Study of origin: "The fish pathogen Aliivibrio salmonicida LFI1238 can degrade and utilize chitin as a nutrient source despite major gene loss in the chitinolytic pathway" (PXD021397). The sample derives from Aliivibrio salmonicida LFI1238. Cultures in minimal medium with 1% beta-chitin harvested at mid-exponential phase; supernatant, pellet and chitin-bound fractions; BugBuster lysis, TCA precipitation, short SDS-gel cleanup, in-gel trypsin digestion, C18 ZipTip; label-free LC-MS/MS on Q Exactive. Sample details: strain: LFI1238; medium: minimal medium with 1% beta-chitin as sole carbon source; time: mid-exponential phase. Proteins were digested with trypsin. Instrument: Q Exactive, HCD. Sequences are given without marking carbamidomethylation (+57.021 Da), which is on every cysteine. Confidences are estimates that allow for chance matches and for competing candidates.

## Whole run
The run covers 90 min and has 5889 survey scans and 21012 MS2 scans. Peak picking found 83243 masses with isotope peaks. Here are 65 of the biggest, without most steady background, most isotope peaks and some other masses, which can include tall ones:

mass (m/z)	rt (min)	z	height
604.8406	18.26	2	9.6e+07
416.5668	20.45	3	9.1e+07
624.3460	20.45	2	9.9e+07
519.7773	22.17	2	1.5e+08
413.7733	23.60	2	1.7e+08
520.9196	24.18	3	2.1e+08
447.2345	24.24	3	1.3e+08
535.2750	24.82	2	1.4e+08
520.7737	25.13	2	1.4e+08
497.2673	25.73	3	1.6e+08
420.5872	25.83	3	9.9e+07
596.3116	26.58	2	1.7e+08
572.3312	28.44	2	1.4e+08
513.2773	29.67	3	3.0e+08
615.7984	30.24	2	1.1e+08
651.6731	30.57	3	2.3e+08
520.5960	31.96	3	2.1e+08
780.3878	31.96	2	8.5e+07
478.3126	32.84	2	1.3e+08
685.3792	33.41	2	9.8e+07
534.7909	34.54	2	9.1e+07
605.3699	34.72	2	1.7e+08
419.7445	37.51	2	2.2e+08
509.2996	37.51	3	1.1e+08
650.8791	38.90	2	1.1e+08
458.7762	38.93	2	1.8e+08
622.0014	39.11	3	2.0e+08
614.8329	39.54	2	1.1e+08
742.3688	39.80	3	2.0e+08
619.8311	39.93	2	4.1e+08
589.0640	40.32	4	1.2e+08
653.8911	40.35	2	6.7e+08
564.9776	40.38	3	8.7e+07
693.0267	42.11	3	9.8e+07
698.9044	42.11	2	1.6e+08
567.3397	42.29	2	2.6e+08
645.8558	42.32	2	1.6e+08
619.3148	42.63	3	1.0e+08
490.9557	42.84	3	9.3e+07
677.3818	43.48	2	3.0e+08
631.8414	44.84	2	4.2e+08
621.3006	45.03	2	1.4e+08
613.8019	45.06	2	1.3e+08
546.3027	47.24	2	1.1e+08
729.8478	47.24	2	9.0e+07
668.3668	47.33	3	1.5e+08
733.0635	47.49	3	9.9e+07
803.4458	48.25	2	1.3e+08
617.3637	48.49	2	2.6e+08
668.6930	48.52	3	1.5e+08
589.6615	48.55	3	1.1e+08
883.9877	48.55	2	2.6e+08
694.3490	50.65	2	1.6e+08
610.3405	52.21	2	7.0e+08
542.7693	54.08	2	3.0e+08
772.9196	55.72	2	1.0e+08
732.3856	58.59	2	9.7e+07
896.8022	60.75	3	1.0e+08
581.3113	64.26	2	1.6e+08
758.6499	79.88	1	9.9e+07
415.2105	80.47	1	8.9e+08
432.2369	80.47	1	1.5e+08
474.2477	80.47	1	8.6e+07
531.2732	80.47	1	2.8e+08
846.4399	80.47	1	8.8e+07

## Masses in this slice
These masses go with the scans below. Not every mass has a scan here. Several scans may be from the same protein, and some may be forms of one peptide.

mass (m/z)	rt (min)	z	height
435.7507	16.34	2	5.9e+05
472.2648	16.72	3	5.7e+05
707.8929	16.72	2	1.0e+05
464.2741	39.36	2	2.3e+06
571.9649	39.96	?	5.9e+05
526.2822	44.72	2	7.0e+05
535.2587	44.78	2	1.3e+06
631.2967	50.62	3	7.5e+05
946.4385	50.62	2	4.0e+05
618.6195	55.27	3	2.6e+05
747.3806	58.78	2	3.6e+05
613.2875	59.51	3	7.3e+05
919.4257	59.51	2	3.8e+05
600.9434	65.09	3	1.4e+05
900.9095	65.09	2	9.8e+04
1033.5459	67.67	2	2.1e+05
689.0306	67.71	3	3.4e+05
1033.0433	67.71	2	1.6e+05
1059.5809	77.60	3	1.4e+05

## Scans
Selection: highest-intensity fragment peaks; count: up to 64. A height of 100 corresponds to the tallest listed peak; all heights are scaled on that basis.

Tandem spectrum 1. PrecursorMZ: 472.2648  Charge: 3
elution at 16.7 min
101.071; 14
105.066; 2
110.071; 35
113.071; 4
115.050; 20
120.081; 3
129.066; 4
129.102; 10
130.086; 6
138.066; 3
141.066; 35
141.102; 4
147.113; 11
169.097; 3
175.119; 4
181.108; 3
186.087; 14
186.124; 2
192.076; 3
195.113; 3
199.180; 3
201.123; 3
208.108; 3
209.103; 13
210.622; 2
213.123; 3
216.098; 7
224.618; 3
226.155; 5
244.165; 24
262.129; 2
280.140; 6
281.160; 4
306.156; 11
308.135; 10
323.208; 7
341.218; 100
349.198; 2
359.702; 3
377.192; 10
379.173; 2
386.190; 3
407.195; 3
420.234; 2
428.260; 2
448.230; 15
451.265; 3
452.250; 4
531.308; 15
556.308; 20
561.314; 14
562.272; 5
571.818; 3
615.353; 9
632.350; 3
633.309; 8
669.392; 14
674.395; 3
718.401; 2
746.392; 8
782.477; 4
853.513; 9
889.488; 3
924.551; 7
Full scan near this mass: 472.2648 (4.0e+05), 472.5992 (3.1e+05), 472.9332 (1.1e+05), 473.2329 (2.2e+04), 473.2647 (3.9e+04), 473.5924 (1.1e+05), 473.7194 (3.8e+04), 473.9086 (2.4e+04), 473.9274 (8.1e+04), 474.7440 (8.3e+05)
Candidate peptides:
1. GGAPAHAALLSQPPK | 99%
From: Phosphoenolpyruvate carboxylase (ppc, B6EMN4)
Peak annotations: 101.071 is imm Q, 110.071 is imm H, 115.050 is b(2), 129.066 is internal GA, 129.102 is y(1)-H2O, 130.086 is y(1)-NH3, 141.102 is internal AP-CO, 147.113 is y(1), 169.097 is internal AP, 181.108 is internal AH-CO, 186.087 is b(3), 195.113 is internal PP, 201.123 is internal LS, 209.103 is internal AH, 216.098 is internal SQ, 226.155 is y(2)-H2O, 244.165 is y(2), 280.140 is internal AHA, 306.156 is internal PAH, 323.208 is y(3)-H2O, 341.218 is y(3), 377.192 is internal APAH, 448.230 is internal PAHAA, 451.265 is y(4)-H2O, 452.250 is y(4)-NH3, 531.308 is y(10)(2+), 556.308 is y(5), 561.314 is internal PAHAAL, 562.272 is b(7), 615.353 is y(12)(2+), 633.309 is b(8), 669.392 is y(6), 718.401 is a(9), 746.392 is b(9), 782.477 is y(7), 853.513 is y(8), 924.551 is y(9)

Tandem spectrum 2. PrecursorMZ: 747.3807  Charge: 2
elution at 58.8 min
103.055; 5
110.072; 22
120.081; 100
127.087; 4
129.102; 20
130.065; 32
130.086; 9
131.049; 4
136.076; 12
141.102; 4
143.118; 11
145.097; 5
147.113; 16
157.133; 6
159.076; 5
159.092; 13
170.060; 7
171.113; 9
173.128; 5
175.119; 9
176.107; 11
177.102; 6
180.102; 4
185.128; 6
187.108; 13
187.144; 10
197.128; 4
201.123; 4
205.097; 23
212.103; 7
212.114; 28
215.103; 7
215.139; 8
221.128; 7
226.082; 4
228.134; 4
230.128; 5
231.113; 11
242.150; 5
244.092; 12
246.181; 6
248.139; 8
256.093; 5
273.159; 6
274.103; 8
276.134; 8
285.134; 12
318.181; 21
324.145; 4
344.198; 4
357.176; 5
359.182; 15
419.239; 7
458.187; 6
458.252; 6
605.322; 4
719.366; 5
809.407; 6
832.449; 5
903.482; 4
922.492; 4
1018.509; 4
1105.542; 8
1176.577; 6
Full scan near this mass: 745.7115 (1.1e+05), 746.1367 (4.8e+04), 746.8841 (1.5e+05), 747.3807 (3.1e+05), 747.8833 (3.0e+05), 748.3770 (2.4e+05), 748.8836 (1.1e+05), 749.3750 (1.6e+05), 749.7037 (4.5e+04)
Candidate peptides:
1. DVNELISELSM(+15.99)VK at M+1 | 80%
From: Phosphoenolpyruvate carboxylase (ppc, B6EMN4), if the peptide is right
Peak annotations: 129.102 is y(1)-H2O, 130.086 is y(1)-NH3, 147.113 is y(1), 187.108 is a(2), 215.103 is b(2), 246.181 is y(2), 458.187 is b(4), 809.407 is y(7), 922.492 is y(8)

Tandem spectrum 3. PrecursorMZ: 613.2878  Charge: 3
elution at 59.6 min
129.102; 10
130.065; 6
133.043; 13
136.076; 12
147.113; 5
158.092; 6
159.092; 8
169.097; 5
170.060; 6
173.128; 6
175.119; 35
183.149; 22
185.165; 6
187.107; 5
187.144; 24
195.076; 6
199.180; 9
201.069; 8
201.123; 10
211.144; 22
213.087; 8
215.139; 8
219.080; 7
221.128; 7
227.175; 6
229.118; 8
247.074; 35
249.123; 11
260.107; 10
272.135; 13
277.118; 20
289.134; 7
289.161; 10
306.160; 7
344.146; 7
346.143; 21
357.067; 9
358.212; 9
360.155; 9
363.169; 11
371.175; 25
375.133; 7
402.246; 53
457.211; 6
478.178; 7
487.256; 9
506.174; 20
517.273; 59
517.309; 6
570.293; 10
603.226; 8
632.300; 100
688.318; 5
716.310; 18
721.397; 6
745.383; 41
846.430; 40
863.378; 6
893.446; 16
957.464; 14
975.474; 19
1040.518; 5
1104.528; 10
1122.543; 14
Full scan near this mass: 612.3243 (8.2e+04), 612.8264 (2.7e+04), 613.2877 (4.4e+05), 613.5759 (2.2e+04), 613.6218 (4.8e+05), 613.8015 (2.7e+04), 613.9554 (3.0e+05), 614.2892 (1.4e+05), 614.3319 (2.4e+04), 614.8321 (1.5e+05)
Candidate peptides:
1. MDVCPLFETLDDLNR | 99%
From: Phosphoenolpyruvate carboxylase (ppc, B6EMN4)
Peak annotations: 133.043 is imm C(cam), 158.092 is y(1)-NH3, 175.119 is y(1), 183.149 is internal PL-CO, 187.144 is internal TL-CO, 201.123 is internal LD-CO, 211.144 is internal PL, 215.139 is internal TL, 219.080 is a(2), 229.118 is internal LD, 247.074 is b(2), 249.123 is internal FE-CO, 260.107 is internal VC, 272.135 is y(2)-NH3, 277.118 is internal FE, 289.161 is y(2), 344.146 is internal LDD, 346.143 is b(3), 358.212 is internal PLF, 371.175 is internal CPL, 375.133 is internal DVC, 402.246 is y(3), 478.178 is a(4), 487.256 is internal PLFE, 506.174 is b(4), 517.273 is y(4), 603.226 is b(5), 632.300 is y(5), 688.318 is a(6), 716.310 is b(6), 745.383 is y(6), 846.430 is y(7), 863.378 is b(7), 957.464 is y(8)-H2O, 975.474 is y(8), 1104.528 is y(9)-H2O, 1122.543 is y(9)

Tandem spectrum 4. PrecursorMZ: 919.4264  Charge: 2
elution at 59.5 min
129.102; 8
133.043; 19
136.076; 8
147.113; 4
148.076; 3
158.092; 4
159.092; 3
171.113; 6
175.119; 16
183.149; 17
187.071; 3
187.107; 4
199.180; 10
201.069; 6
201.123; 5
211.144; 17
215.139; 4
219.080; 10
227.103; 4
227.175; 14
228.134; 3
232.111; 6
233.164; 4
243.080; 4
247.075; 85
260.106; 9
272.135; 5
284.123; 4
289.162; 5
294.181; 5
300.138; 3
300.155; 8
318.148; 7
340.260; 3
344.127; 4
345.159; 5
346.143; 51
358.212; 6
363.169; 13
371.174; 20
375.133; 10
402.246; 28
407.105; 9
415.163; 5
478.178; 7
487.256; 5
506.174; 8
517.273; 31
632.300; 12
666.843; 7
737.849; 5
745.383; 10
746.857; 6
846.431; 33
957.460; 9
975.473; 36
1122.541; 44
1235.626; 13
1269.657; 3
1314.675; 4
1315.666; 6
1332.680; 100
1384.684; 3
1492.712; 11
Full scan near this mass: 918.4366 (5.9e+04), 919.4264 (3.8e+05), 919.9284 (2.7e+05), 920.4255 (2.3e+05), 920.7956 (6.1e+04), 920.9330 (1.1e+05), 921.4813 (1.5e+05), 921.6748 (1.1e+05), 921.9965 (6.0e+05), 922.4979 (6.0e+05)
Same neutral mass as scan 3, in a different charge state and at about the same time. Shared peaks include that scan's y(2), y(3), y(4), y(5), y(6), y(7), y(8) and y(9).
Candidate peptides:
1. MDVCPLFETLDDLNR | 99%
From: Phosphoenolpyruvate carboxylase (ppc, B6EMN4)
Peak annotations: 133.043 is imm C(cam), 158.092 is y(1)-NH3, 175.119 is y(1), 183.149 is internal PL-CO, 211.144 is internal PL, 215.139 is internal TL, 219.080 is a(2), 228.134 is internal LN, 232.111 is internal VC-CO, 247.075 is b(2), 260.106 is internal VC, 272.135 is y(2)-NH3, 289.162 is y(2), 318.148 is a(3), 346.143 is b(3), 358.212 is internal PLF, 371.174 is internal CPL, 375.133 is internal DVC, 402.246 is y(3), 478.178 is a(4), 487.256 is internal PLFE, 506.174 is b(4), 517.273 is y(4), 632.300 is y(5), 666.843 is y(11)(2+), 737.849 is y(12)-H2O(2+), 745.383 is y(6), 746.857 is y(12)(2+), 846.431 is y(7), 957.460 is y(8)-H2O, 975.473 is y(8), 1122.541 is y(9), 1235.626 is y(10), 1314.675 is y(11)-H2O, 1332.680 is y(11), 1492.712 is y(12)

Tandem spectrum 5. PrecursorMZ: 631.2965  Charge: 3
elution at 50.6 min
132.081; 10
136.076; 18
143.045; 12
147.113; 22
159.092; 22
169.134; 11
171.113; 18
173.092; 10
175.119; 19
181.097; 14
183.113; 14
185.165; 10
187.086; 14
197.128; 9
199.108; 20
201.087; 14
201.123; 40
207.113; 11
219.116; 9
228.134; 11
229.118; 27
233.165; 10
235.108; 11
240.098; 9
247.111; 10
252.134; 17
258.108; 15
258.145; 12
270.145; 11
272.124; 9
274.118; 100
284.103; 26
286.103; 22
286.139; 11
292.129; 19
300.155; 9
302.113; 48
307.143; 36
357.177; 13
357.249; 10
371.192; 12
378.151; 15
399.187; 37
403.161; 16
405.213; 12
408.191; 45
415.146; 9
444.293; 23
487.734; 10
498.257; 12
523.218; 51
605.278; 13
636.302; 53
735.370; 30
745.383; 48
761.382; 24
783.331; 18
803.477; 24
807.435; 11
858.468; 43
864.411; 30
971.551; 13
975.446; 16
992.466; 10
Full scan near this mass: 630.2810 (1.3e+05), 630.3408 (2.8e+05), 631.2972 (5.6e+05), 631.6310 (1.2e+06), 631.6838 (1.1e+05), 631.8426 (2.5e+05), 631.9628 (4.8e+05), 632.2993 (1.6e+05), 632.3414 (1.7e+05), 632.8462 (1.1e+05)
Candidate peptides:
1. DWTPTAEVQEVIDTCK | 99%
From: Phosphoenolpyruvate carboxylase (ppc, B6EMN4)
Peak annotations: 147.113 is y(1), 159.092 is imm W, 171.113 is internal TP-CO, 173.092 is internal TA, 181.097 is internal TP-H2O, 199.108 is internal TP, 201.087 is internal AE, 201.123 is internal EV-CO, 228.134 is internal VQ, 229.118 is internal EV, 240.098 is internal QE-H2O, 252.134 is internal PTA-H2O, 258.108 is internal QE, 270.145 is internal PTA, 274.118 is a(2), 284.103 is b(2)-H2O, 300.155 is internal TPT, 302.113 is b(2), 307.143 is y(2), 357.177 is internal EVQ, 371.192 is internal TPTA, 399.187 is internal PTAE, 403.161 is b(3), 408.191 is y(3), 487.734 is y(8)-H2O(2+), 498.257 is internal PTAEV, 523.218 is y(4), 636.302 is y(5), 735.370 is y(6), 783.331 is b(7)-H2O, 864.411 is y(7), 975.446 is y(8)-NH3, 992.466 is y(8)

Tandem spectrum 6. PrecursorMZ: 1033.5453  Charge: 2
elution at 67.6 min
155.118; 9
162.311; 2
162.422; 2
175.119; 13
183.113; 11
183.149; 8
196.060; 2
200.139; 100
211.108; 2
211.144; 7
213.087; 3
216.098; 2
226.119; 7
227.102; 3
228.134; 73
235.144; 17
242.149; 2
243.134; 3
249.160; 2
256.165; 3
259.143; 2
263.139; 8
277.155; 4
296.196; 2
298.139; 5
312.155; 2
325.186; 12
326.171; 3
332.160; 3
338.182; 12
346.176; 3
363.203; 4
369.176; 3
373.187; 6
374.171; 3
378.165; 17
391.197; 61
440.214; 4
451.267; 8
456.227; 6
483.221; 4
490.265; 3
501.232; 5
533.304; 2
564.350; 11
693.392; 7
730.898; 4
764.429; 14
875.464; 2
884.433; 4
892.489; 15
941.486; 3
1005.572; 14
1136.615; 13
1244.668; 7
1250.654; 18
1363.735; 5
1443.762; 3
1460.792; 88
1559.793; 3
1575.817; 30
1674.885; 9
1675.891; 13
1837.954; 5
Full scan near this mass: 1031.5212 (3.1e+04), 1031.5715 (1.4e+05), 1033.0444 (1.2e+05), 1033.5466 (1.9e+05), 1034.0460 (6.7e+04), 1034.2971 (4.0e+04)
Candidate peptides:
1. NIYVDPLNMLQAELLYR at M+1 | 99%
From: Phosphoenolpyruvate carboxylase (ppc, B6EMN4)
Peak annotations: 175.119 is y(1), 183.149 is internal PL-CO, 200.139 is a(2), 211.108 is b(2)-NH3, 211.144 is internal PL, 213.087 is internal DP, 228.134 is b(2), 235.144 is internal YV-CO, 242.149 is internal LQ, 243.134 is internal EL, 249.160 is internal IY-CO, 263.139 is internal YV, 277.155 is internal IY, 312.155 is internal VDP, 325.186 is internal PLN, 326.171 is internal DPL, 338.182 is y(2), 363.203 is a(3), 373.187 is b(3)-H2O, 374.171 is b(3)-NH3, 378.165 is internal YVD, 391.197 is b(3), 440.214 is internal DPLN, 451.267 is y(3), 456.227 is internal PLNM, 490.265 is b(4), 564.350 is y(4), 693.392 is y(5), 730.898 is y(12)(2+), 764.429 is y(6), 875.464 is y(7)-NH3, 892.489 is y(7), 1005.572 is y(8), 1136.615 is y(9), 1250.654 is y(10), 1363.735 is y(11), 1443.762 is y(12)-NH3, 1460.792 is y(12), 1575.817 is y(13), 1674.885 is y(14), 1675.891 is y(14) M+1, 1837.954 is y(15)

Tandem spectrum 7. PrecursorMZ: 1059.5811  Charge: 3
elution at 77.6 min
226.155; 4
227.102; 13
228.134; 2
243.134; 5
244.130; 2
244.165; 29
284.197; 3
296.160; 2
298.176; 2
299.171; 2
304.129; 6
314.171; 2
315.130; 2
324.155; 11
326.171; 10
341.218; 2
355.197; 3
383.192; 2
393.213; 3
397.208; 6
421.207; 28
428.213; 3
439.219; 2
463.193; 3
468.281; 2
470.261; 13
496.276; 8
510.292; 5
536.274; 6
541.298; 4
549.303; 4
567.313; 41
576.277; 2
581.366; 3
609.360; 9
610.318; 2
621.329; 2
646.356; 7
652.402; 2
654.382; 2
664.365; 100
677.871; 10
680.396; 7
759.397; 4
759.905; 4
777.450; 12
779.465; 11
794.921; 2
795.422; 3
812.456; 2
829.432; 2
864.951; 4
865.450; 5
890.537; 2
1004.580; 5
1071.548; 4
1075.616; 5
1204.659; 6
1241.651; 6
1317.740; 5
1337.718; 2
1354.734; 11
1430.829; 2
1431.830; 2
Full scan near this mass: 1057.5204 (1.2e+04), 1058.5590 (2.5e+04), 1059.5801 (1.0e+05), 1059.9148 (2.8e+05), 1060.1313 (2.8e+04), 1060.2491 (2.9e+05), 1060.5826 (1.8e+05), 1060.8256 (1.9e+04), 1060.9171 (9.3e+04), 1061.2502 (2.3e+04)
Candidate peptides:
1. LGLPEVAVNSFNLYASAILEANLLPPPEPK | 99%
From: Phosphoenolpyruvate carboxylase (ppc, B6EMN4)
Peak annotations: 226.155 is y(2)-H2O, 227.102 is internal PE, 228.134 is internal NL, 243.134 is internal LE, 244.165 is y(2), 284.197 is b(3), 296.160 is internal LEA-H2O, 299.171 is internal ANL, 314.171 is internal LEA, 315.130 is internal EAN, 324.155 is internal PPE, 326.171 is internal PEV, 341.218 is internal NLL, 355.197 is y(3)-H2O, 397.208 is internal GLPE, 421.207 is internal PPPE, 428.213 is internal LEAN, 463.193 is internal NSFN, 470.261 is y(4), 496.276 is internal PEVAV, 510.292 is b(5), 549.303 is y(5)-H2O, 567.313 is y(5), 581.366 is a(6), 609.360 is b(6), 610.318 is internal PEVAVN, 646.356 is y(6)-H2O, 652.402 is a(7), 664.365 is y(6), 680.396 is b(7), 777.450 is y(7), 779.465 is b(8), 890.537 is y(8), 1004.580 is y(9), 1075.616 is y(10), 1204.659 is y(11), 1241.651 is b(12), 1317.740 is y(12), 1337.718 is b(13)-NH3, 1354.734 is b(13), 1430.829 is y(13), 1431.830 is y(13) M+1

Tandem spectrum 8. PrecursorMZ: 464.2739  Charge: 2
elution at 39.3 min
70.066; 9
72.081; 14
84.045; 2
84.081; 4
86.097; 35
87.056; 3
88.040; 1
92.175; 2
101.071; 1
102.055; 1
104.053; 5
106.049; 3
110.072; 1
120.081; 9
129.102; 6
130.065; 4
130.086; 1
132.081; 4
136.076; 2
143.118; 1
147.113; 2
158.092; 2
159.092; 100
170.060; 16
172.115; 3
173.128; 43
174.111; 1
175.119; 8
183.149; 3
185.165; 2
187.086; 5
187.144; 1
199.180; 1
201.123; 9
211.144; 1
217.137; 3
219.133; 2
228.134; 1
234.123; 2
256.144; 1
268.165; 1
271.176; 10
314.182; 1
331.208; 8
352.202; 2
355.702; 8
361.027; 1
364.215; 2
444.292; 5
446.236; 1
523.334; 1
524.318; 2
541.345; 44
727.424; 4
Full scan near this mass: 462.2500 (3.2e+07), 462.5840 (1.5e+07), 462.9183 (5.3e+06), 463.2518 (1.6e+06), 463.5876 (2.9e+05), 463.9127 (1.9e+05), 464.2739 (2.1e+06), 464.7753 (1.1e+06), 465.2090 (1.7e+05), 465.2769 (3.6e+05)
Candidate peptides:
1. SLWPLGVR | 99%
From: Phosphoenolpyruvate carboxylase (ppc, B6EMN4)
Peak annotations: 70.066 is imm P, 72.081 is imm V, 86.097 is imm L/I, 158.092 is y(1)-NH3, 159.092 is imm W, 173.128 is a(2), 175.119 is y(1), 183.149 is internal PL-CO, 201.123 is b(2), 211.144 is internal PL, 268.165 is internal PLG, 271.176 is y(5)(2+), 314.182 is y(3)-NH3, 331.208 is y(3), 355.702 is y(6)-NH3(2+), 364.215 is y(6)(2+), 444.292 is y(4), 524.318 is y(5)-NH3, 541.345 is y(5), 727.424 is y(6)

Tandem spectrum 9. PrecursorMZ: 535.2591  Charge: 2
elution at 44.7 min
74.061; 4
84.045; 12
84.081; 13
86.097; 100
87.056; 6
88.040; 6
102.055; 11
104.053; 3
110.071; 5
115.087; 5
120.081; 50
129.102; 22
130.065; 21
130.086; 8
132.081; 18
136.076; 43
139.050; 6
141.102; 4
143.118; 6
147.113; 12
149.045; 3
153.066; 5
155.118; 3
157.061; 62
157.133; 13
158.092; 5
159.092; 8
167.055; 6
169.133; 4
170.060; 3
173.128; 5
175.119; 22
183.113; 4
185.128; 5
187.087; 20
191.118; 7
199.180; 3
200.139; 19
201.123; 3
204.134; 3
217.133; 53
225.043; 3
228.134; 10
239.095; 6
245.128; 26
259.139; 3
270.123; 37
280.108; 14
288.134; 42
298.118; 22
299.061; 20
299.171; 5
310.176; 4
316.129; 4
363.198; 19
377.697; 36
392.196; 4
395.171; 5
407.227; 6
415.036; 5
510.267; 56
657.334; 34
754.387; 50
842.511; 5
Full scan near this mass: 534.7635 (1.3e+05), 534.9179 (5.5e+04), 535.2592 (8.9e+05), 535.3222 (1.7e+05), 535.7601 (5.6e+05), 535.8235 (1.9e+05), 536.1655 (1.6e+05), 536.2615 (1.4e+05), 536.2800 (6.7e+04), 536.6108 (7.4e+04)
Candidate peptides:
1. EWPFFSTR | 99%
From: Phosphoenolpyruvate carboxylase (ppc, B6EMN4)
Peak annotations: 74.061 is imm T, 84.045 is imm E-H2O, 102.055 is a(1), 120.081 is imm F, 158.092 is y(1)-NH3, 159.092 is imm W, 175.119 is y(1), 259.139 is y(2)-NH3, 288.134 is a(2), 298.118 is b(2)-H2O, 316.129 is b(2), 363.198 is y(3), 377.697 is y(6)(2+), 392.196 is internal PFF, 395.171 is b(3)-H2O, 510.267 is y(4), 657.334 is y(5), 754.387 is y(6)

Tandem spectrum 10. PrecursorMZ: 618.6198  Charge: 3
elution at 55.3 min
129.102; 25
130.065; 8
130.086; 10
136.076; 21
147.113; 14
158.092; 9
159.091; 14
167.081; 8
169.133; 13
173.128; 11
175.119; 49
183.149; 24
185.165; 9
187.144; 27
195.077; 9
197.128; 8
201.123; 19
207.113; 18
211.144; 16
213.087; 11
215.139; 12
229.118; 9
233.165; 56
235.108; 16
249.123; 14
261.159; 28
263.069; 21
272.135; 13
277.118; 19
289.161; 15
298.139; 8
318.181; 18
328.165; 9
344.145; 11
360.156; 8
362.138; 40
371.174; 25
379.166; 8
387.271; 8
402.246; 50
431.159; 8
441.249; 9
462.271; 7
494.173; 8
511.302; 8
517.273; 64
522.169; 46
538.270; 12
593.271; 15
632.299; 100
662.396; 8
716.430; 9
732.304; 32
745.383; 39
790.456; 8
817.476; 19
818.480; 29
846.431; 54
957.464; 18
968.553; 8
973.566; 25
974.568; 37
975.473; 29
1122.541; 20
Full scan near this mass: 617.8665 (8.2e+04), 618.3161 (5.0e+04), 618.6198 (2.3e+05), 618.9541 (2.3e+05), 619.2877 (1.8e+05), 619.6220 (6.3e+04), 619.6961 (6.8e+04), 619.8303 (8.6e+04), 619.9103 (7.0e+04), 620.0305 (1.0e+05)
Against scan 3, this peptide measures about 16.00 Da heavier. Recurring here: that scan's y(2), y(3), y(4), y(5), y(6), y(7), y(8) and y(9). Moved by the same mass: that scan's b(2) to 263.069, b(3) to 362.138, b(4) to 522.169, b(6) to 732.304.
Candidate peptides:
1. M(+15.99)DVCPLFETLDDLNR | 99%
From: Phosphoenolpyruvate carboxylase (ppc, B6EMN4)
Peak annotations: 158.092 is y(1)-NH3, 175.119 is y(1), 183.149 is internal PL-CO, 187.144 is internal TL-CO, 197.128 is internal TL-H2O, 201.123 is internal LD-CO, 211.144 is internal PL, 215.139 is internal TL, 229.118 is internal LD, 249.123 is internal FE-CO, 263.069 is b(2), 272.135 is y(2)-NH3, 277.118 is internal FE, 289.161 is y(2), 298.139 is b(3)-CH4SO, 344.145 is internal LDD, 362.138 is b(3), 371.174 is internal CPL, 402.246 is y(3), 494.173 is a(4), 517.273 is y(4), 522.169 is b(4), 632.299 is y(5), 732.304 is b(6), 745.383 is y(6), 846.431 is y(7), 957.464 is y(8)-H2O, 975.473 is y(8), 1122.541 is y(9)
Probably mixed in: LFGVTTLDVIR, 2+, precursor 617.36. Ions: 261.159 is b(2), 318.181 is b(3), 387.271 is y(3), 716.430 is y(6), 817.476 is y(7), 973.566 is y(9)

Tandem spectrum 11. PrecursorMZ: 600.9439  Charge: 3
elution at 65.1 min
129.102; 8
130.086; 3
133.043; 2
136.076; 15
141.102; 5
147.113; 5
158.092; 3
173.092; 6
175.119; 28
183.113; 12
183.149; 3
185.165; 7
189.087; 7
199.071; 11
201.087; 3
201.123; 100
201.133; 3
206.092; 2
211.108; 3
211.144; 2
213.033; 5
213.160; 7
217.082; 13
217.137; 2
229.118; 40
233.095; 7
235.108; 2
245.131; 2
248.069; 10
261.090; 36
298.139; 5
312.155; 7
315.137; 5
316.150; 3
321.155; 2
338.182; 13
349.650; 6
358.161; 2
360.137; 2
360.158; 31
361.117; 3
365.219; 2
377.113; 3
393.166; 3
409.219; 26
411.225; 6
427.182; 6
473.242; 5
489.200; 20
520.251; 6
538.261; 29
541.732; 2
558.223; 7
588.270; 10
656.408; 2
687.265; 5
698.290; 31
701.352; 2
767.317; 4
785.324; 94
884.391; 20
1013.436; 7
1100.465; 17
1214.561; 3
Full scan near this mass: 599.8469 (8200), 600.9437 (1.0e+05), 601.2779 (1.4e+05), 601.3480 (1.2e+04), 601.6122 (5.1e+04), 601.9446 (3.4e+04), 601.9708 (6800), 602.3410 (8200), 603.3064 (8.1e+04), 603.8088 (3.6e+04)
Candidate peptides:
1. DLMEVLSEVSCEAYR | 99%
From: Phosphoenolpyruvate carboxylase (ppc, B6EMN4)
Peak annotations: 133.043 is imm C(cam), 136.076 is imm Y, 158.092 is y(1)-NH3, 173.092 is internal EA-CO, 175.119 is y(1), 185.165 is internal VL-CO, 189.087 is internal SE-CO, 199.071 is internal SE-H2O, 201.087 is internal EA, 201.123 is a(2), 211.108 is b(2)-H2O, 213.160 is internal VL, 217.082 is internal SE, 217.137 is internal LM-CO, 229.118 is b(2), 233.095 is internal ME-CO, 235.108 is internal AY, 245.131 is internal LM, 248.069 is internal SC, 261.090 is internal ME, 298.139 is internal SEV-H2O, 316.150 is internal SEV, 321.155 is y(2)-NH3, 338.182 is y(2), 349.650 is y(5)(2+), 360.158 is b(3), 361.117 is internal CEA, 377.113 is internal SCE, 393.166 is y(6)(2+), 409.219 is y(3), 473.242 is internal LMEV, 489.200 is b(4), 520.251 is y(4)-H2O, 538.261 is y(4), 541.732 is y(9)-H2O(2+), 588.270 is b(5), 698.290 is y(5), 701.352 is b(6), 767.317 is y(6)-H2O, 785.324 is y(6), 884.391 is y(7), 1013.436 is y(8), 1100.465 is y(9)

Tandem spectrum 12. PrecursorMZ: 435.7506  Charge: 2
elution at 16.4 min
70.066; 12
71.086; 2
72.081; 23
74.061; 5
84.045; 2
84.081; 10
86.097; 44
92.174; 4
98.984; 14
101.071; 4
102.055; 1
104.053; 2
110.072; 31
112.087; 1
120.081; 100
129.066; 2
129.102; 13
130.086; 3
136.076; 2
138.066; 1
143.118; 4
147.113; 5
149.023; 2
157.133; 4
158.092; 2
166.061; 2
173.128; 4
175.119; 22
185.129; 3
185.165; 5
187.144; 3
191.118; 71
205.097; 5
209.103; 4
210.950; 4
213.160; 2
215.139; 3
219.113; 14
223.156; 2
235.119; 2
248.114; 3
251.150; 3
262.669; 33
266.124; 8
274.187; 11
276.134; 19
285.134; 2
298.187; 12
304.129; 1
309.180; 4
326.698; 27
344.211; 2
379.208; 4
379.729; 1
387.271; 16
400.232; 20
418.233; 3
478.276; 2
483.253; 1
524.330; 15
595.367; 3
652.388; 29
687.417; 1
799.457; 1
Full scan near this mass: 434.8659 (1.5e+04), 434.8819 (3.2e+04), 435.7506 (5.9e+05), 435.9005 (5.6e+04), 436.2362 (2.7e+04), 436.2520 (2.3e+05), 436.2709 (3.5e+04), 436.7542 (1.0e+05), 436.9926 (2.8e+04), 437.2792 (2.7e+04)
Candidate peptides:
1. AFGAHLVR | 99%
From: Phosphoenolpyruvate carboxylase (ppc, B6EMN4)
Peak annotations: 72.081 is imm V, 86.097 is imm L/I, 101.071 is internal GA-CO, 110.072 is imm H, 112.087 is imm R-NH3, 120.081 is imm F, 129.066 is internal GA, 158.092 is y(1)-NH3, 175.119 is y(1), 185.165 is internal LV-CO, 191.118 is a(2), 205.097 is internal FG, 209.103 is internal AH, 213.160 is internal LV, 219.113 is b(2), 223.156 is internal HL-CO, 251.150 is internal HL, 262.669 is y(4)(2+), 266.124 is internal GAH, 274.187 is y(2), 276.134 is b(3), 298.187 is y(5)(2+), 326.698 is y(6)(2+), 379.208 is internal GAHL, 387.271 is y(3), 400.232 is y(7)(2+), 524.330 is y(4), 595.367 is y(5), 652.388 is y(6), 799.457 is y(7)

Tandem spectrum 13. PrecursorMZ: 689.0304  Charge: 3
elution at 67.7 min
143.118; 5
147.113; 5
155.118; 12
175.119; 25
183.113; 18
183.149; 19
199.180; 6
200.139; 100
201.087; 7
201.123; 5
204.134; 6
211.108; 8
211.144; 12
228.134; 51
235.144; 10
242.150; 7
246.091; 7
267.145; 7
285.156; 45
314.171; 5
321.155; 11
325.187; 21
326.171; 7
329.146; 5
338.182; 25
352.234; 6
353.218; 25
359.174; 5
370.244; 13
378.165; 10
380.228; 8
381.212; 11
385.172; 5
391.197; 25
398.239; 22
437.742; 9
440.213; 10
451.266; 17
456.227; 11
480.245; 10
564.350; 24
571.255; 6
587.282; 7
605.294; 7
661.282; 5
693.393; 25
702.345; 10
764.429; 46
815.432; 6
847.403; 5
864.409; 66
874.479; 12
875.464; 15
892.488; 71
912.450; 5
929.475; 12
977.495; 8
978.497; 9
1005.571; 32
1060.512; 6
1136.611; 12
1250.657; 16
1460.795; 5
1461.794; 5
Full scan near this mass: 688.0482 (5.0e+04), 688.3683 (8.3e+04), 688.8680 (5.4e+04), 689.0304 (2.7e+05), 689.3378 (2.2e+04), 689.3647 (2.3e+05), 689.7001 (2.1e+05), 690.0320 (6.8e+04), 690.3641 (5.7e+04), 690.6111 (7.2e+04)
Candidate peptides:
1. NIYVDPLNMLQAELLYR | 99%
From: Phosphoenolpyruvate carboxylase (ppc, B6EMN4)
Peak annotations: 175.119 is y(1), 183.149 is internal PL-CO, 200.139 is a(2), 201.087 is internal AE, 211.108 is b(2)-NH3, 211.144 is internal PL, 228.134 is b(2), 242.150 is internal LQ, 246.091 is internal NM, 314.171 is internal AEL, 321.155 is y(2)-NH3, 325.187 is internal PLN, 326.171 is internal DPL, 329.146 is internal QAE, 338.182 is y(2), 359.174 is internal LNM, 378.165 is internal YVD, 391.197 is b(3), 437.742 is y(7)-H2O(2+), 440.213 is internal DPLN, 451.266 is y(3), 456.227 is internal PLNM, 564.350 is y(4), 587.282 is b(5)-H2O, 605.294 is b(5), 693.393 is y(5), 702.345 is b(6), 764.429 is y(6), 815.432 is b(7), 874.479 is y(7)-H2O, 875.464 is y(7)-NH3, 892.488 is y(7), 912.450 is b(8)-NH3, 929.475 is b(8), 1005.571 is y(8), 1060.512 is b(9), 1136.611 is y(9), 1250.657 is y(10), 1460.795 is y(12), 1461.794 is y(12) M+1

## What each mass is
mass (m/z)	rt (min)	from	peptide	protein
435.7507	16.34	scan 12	AFGAHLVR	ppc
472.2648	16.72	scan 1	GGAPAHAALLSQPPK	ppc
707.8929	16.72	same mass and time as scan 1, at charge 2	GGAPAHAALLSQPPK	ppc
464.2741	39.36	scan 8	SLWPLGVR	ppc
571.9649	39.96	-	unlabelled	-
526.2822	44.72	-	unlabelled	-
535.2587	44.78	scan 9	EWPFFSTR	ppc
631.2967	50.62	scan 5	DWTPTAEVQEVIDTCK	ppc
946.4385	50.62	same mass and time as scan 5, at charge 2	DWTPTAEVQEVIDTCK	ppc
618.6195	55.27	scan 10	M(+15.99)DVCPLFETLDDLNR	ppc
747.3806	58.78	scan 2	DVNELISELSM(+15.99)VK at M+1 (uncertain)	ppc, if the peptide is right
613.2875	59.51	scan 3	MDVCPLFETLDDLNR	ppc
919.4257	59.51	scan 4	MDVCPLFETLDDLNR	ppc
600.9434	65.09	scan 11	DLMEVLSEVSCEAYR	ppc
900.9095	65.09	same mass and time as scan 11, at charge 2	DLMEVLSEVSCEAYR	ppc
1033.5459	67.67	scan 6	NIYVDPLNMLQAELLYR at M+1	ppc
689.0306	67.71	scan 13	NIYVDPLNMLQAELLYR	ppc
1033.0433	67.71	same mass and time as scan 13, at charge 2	NIYVDPLNMLQAELLYR	ppc
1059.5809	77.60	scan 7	LGLPEVAVNSFNLYASAILEANLLPPPEPK	ppc

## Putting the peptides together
- Scans 1, 3, 4, 5, 6, 7, 8, 9, 10, 11, 12 and 13: 9 peptides of Phosphoenolpyruvate carboxylase (ppc, B6EMN4). These scans cover residues 382-389, 441-456, 496-510, 585-599, 618-647, 652-666, 753-760, 787-794 and 830-846 of its 876 residues. Scan 2 may belong here too.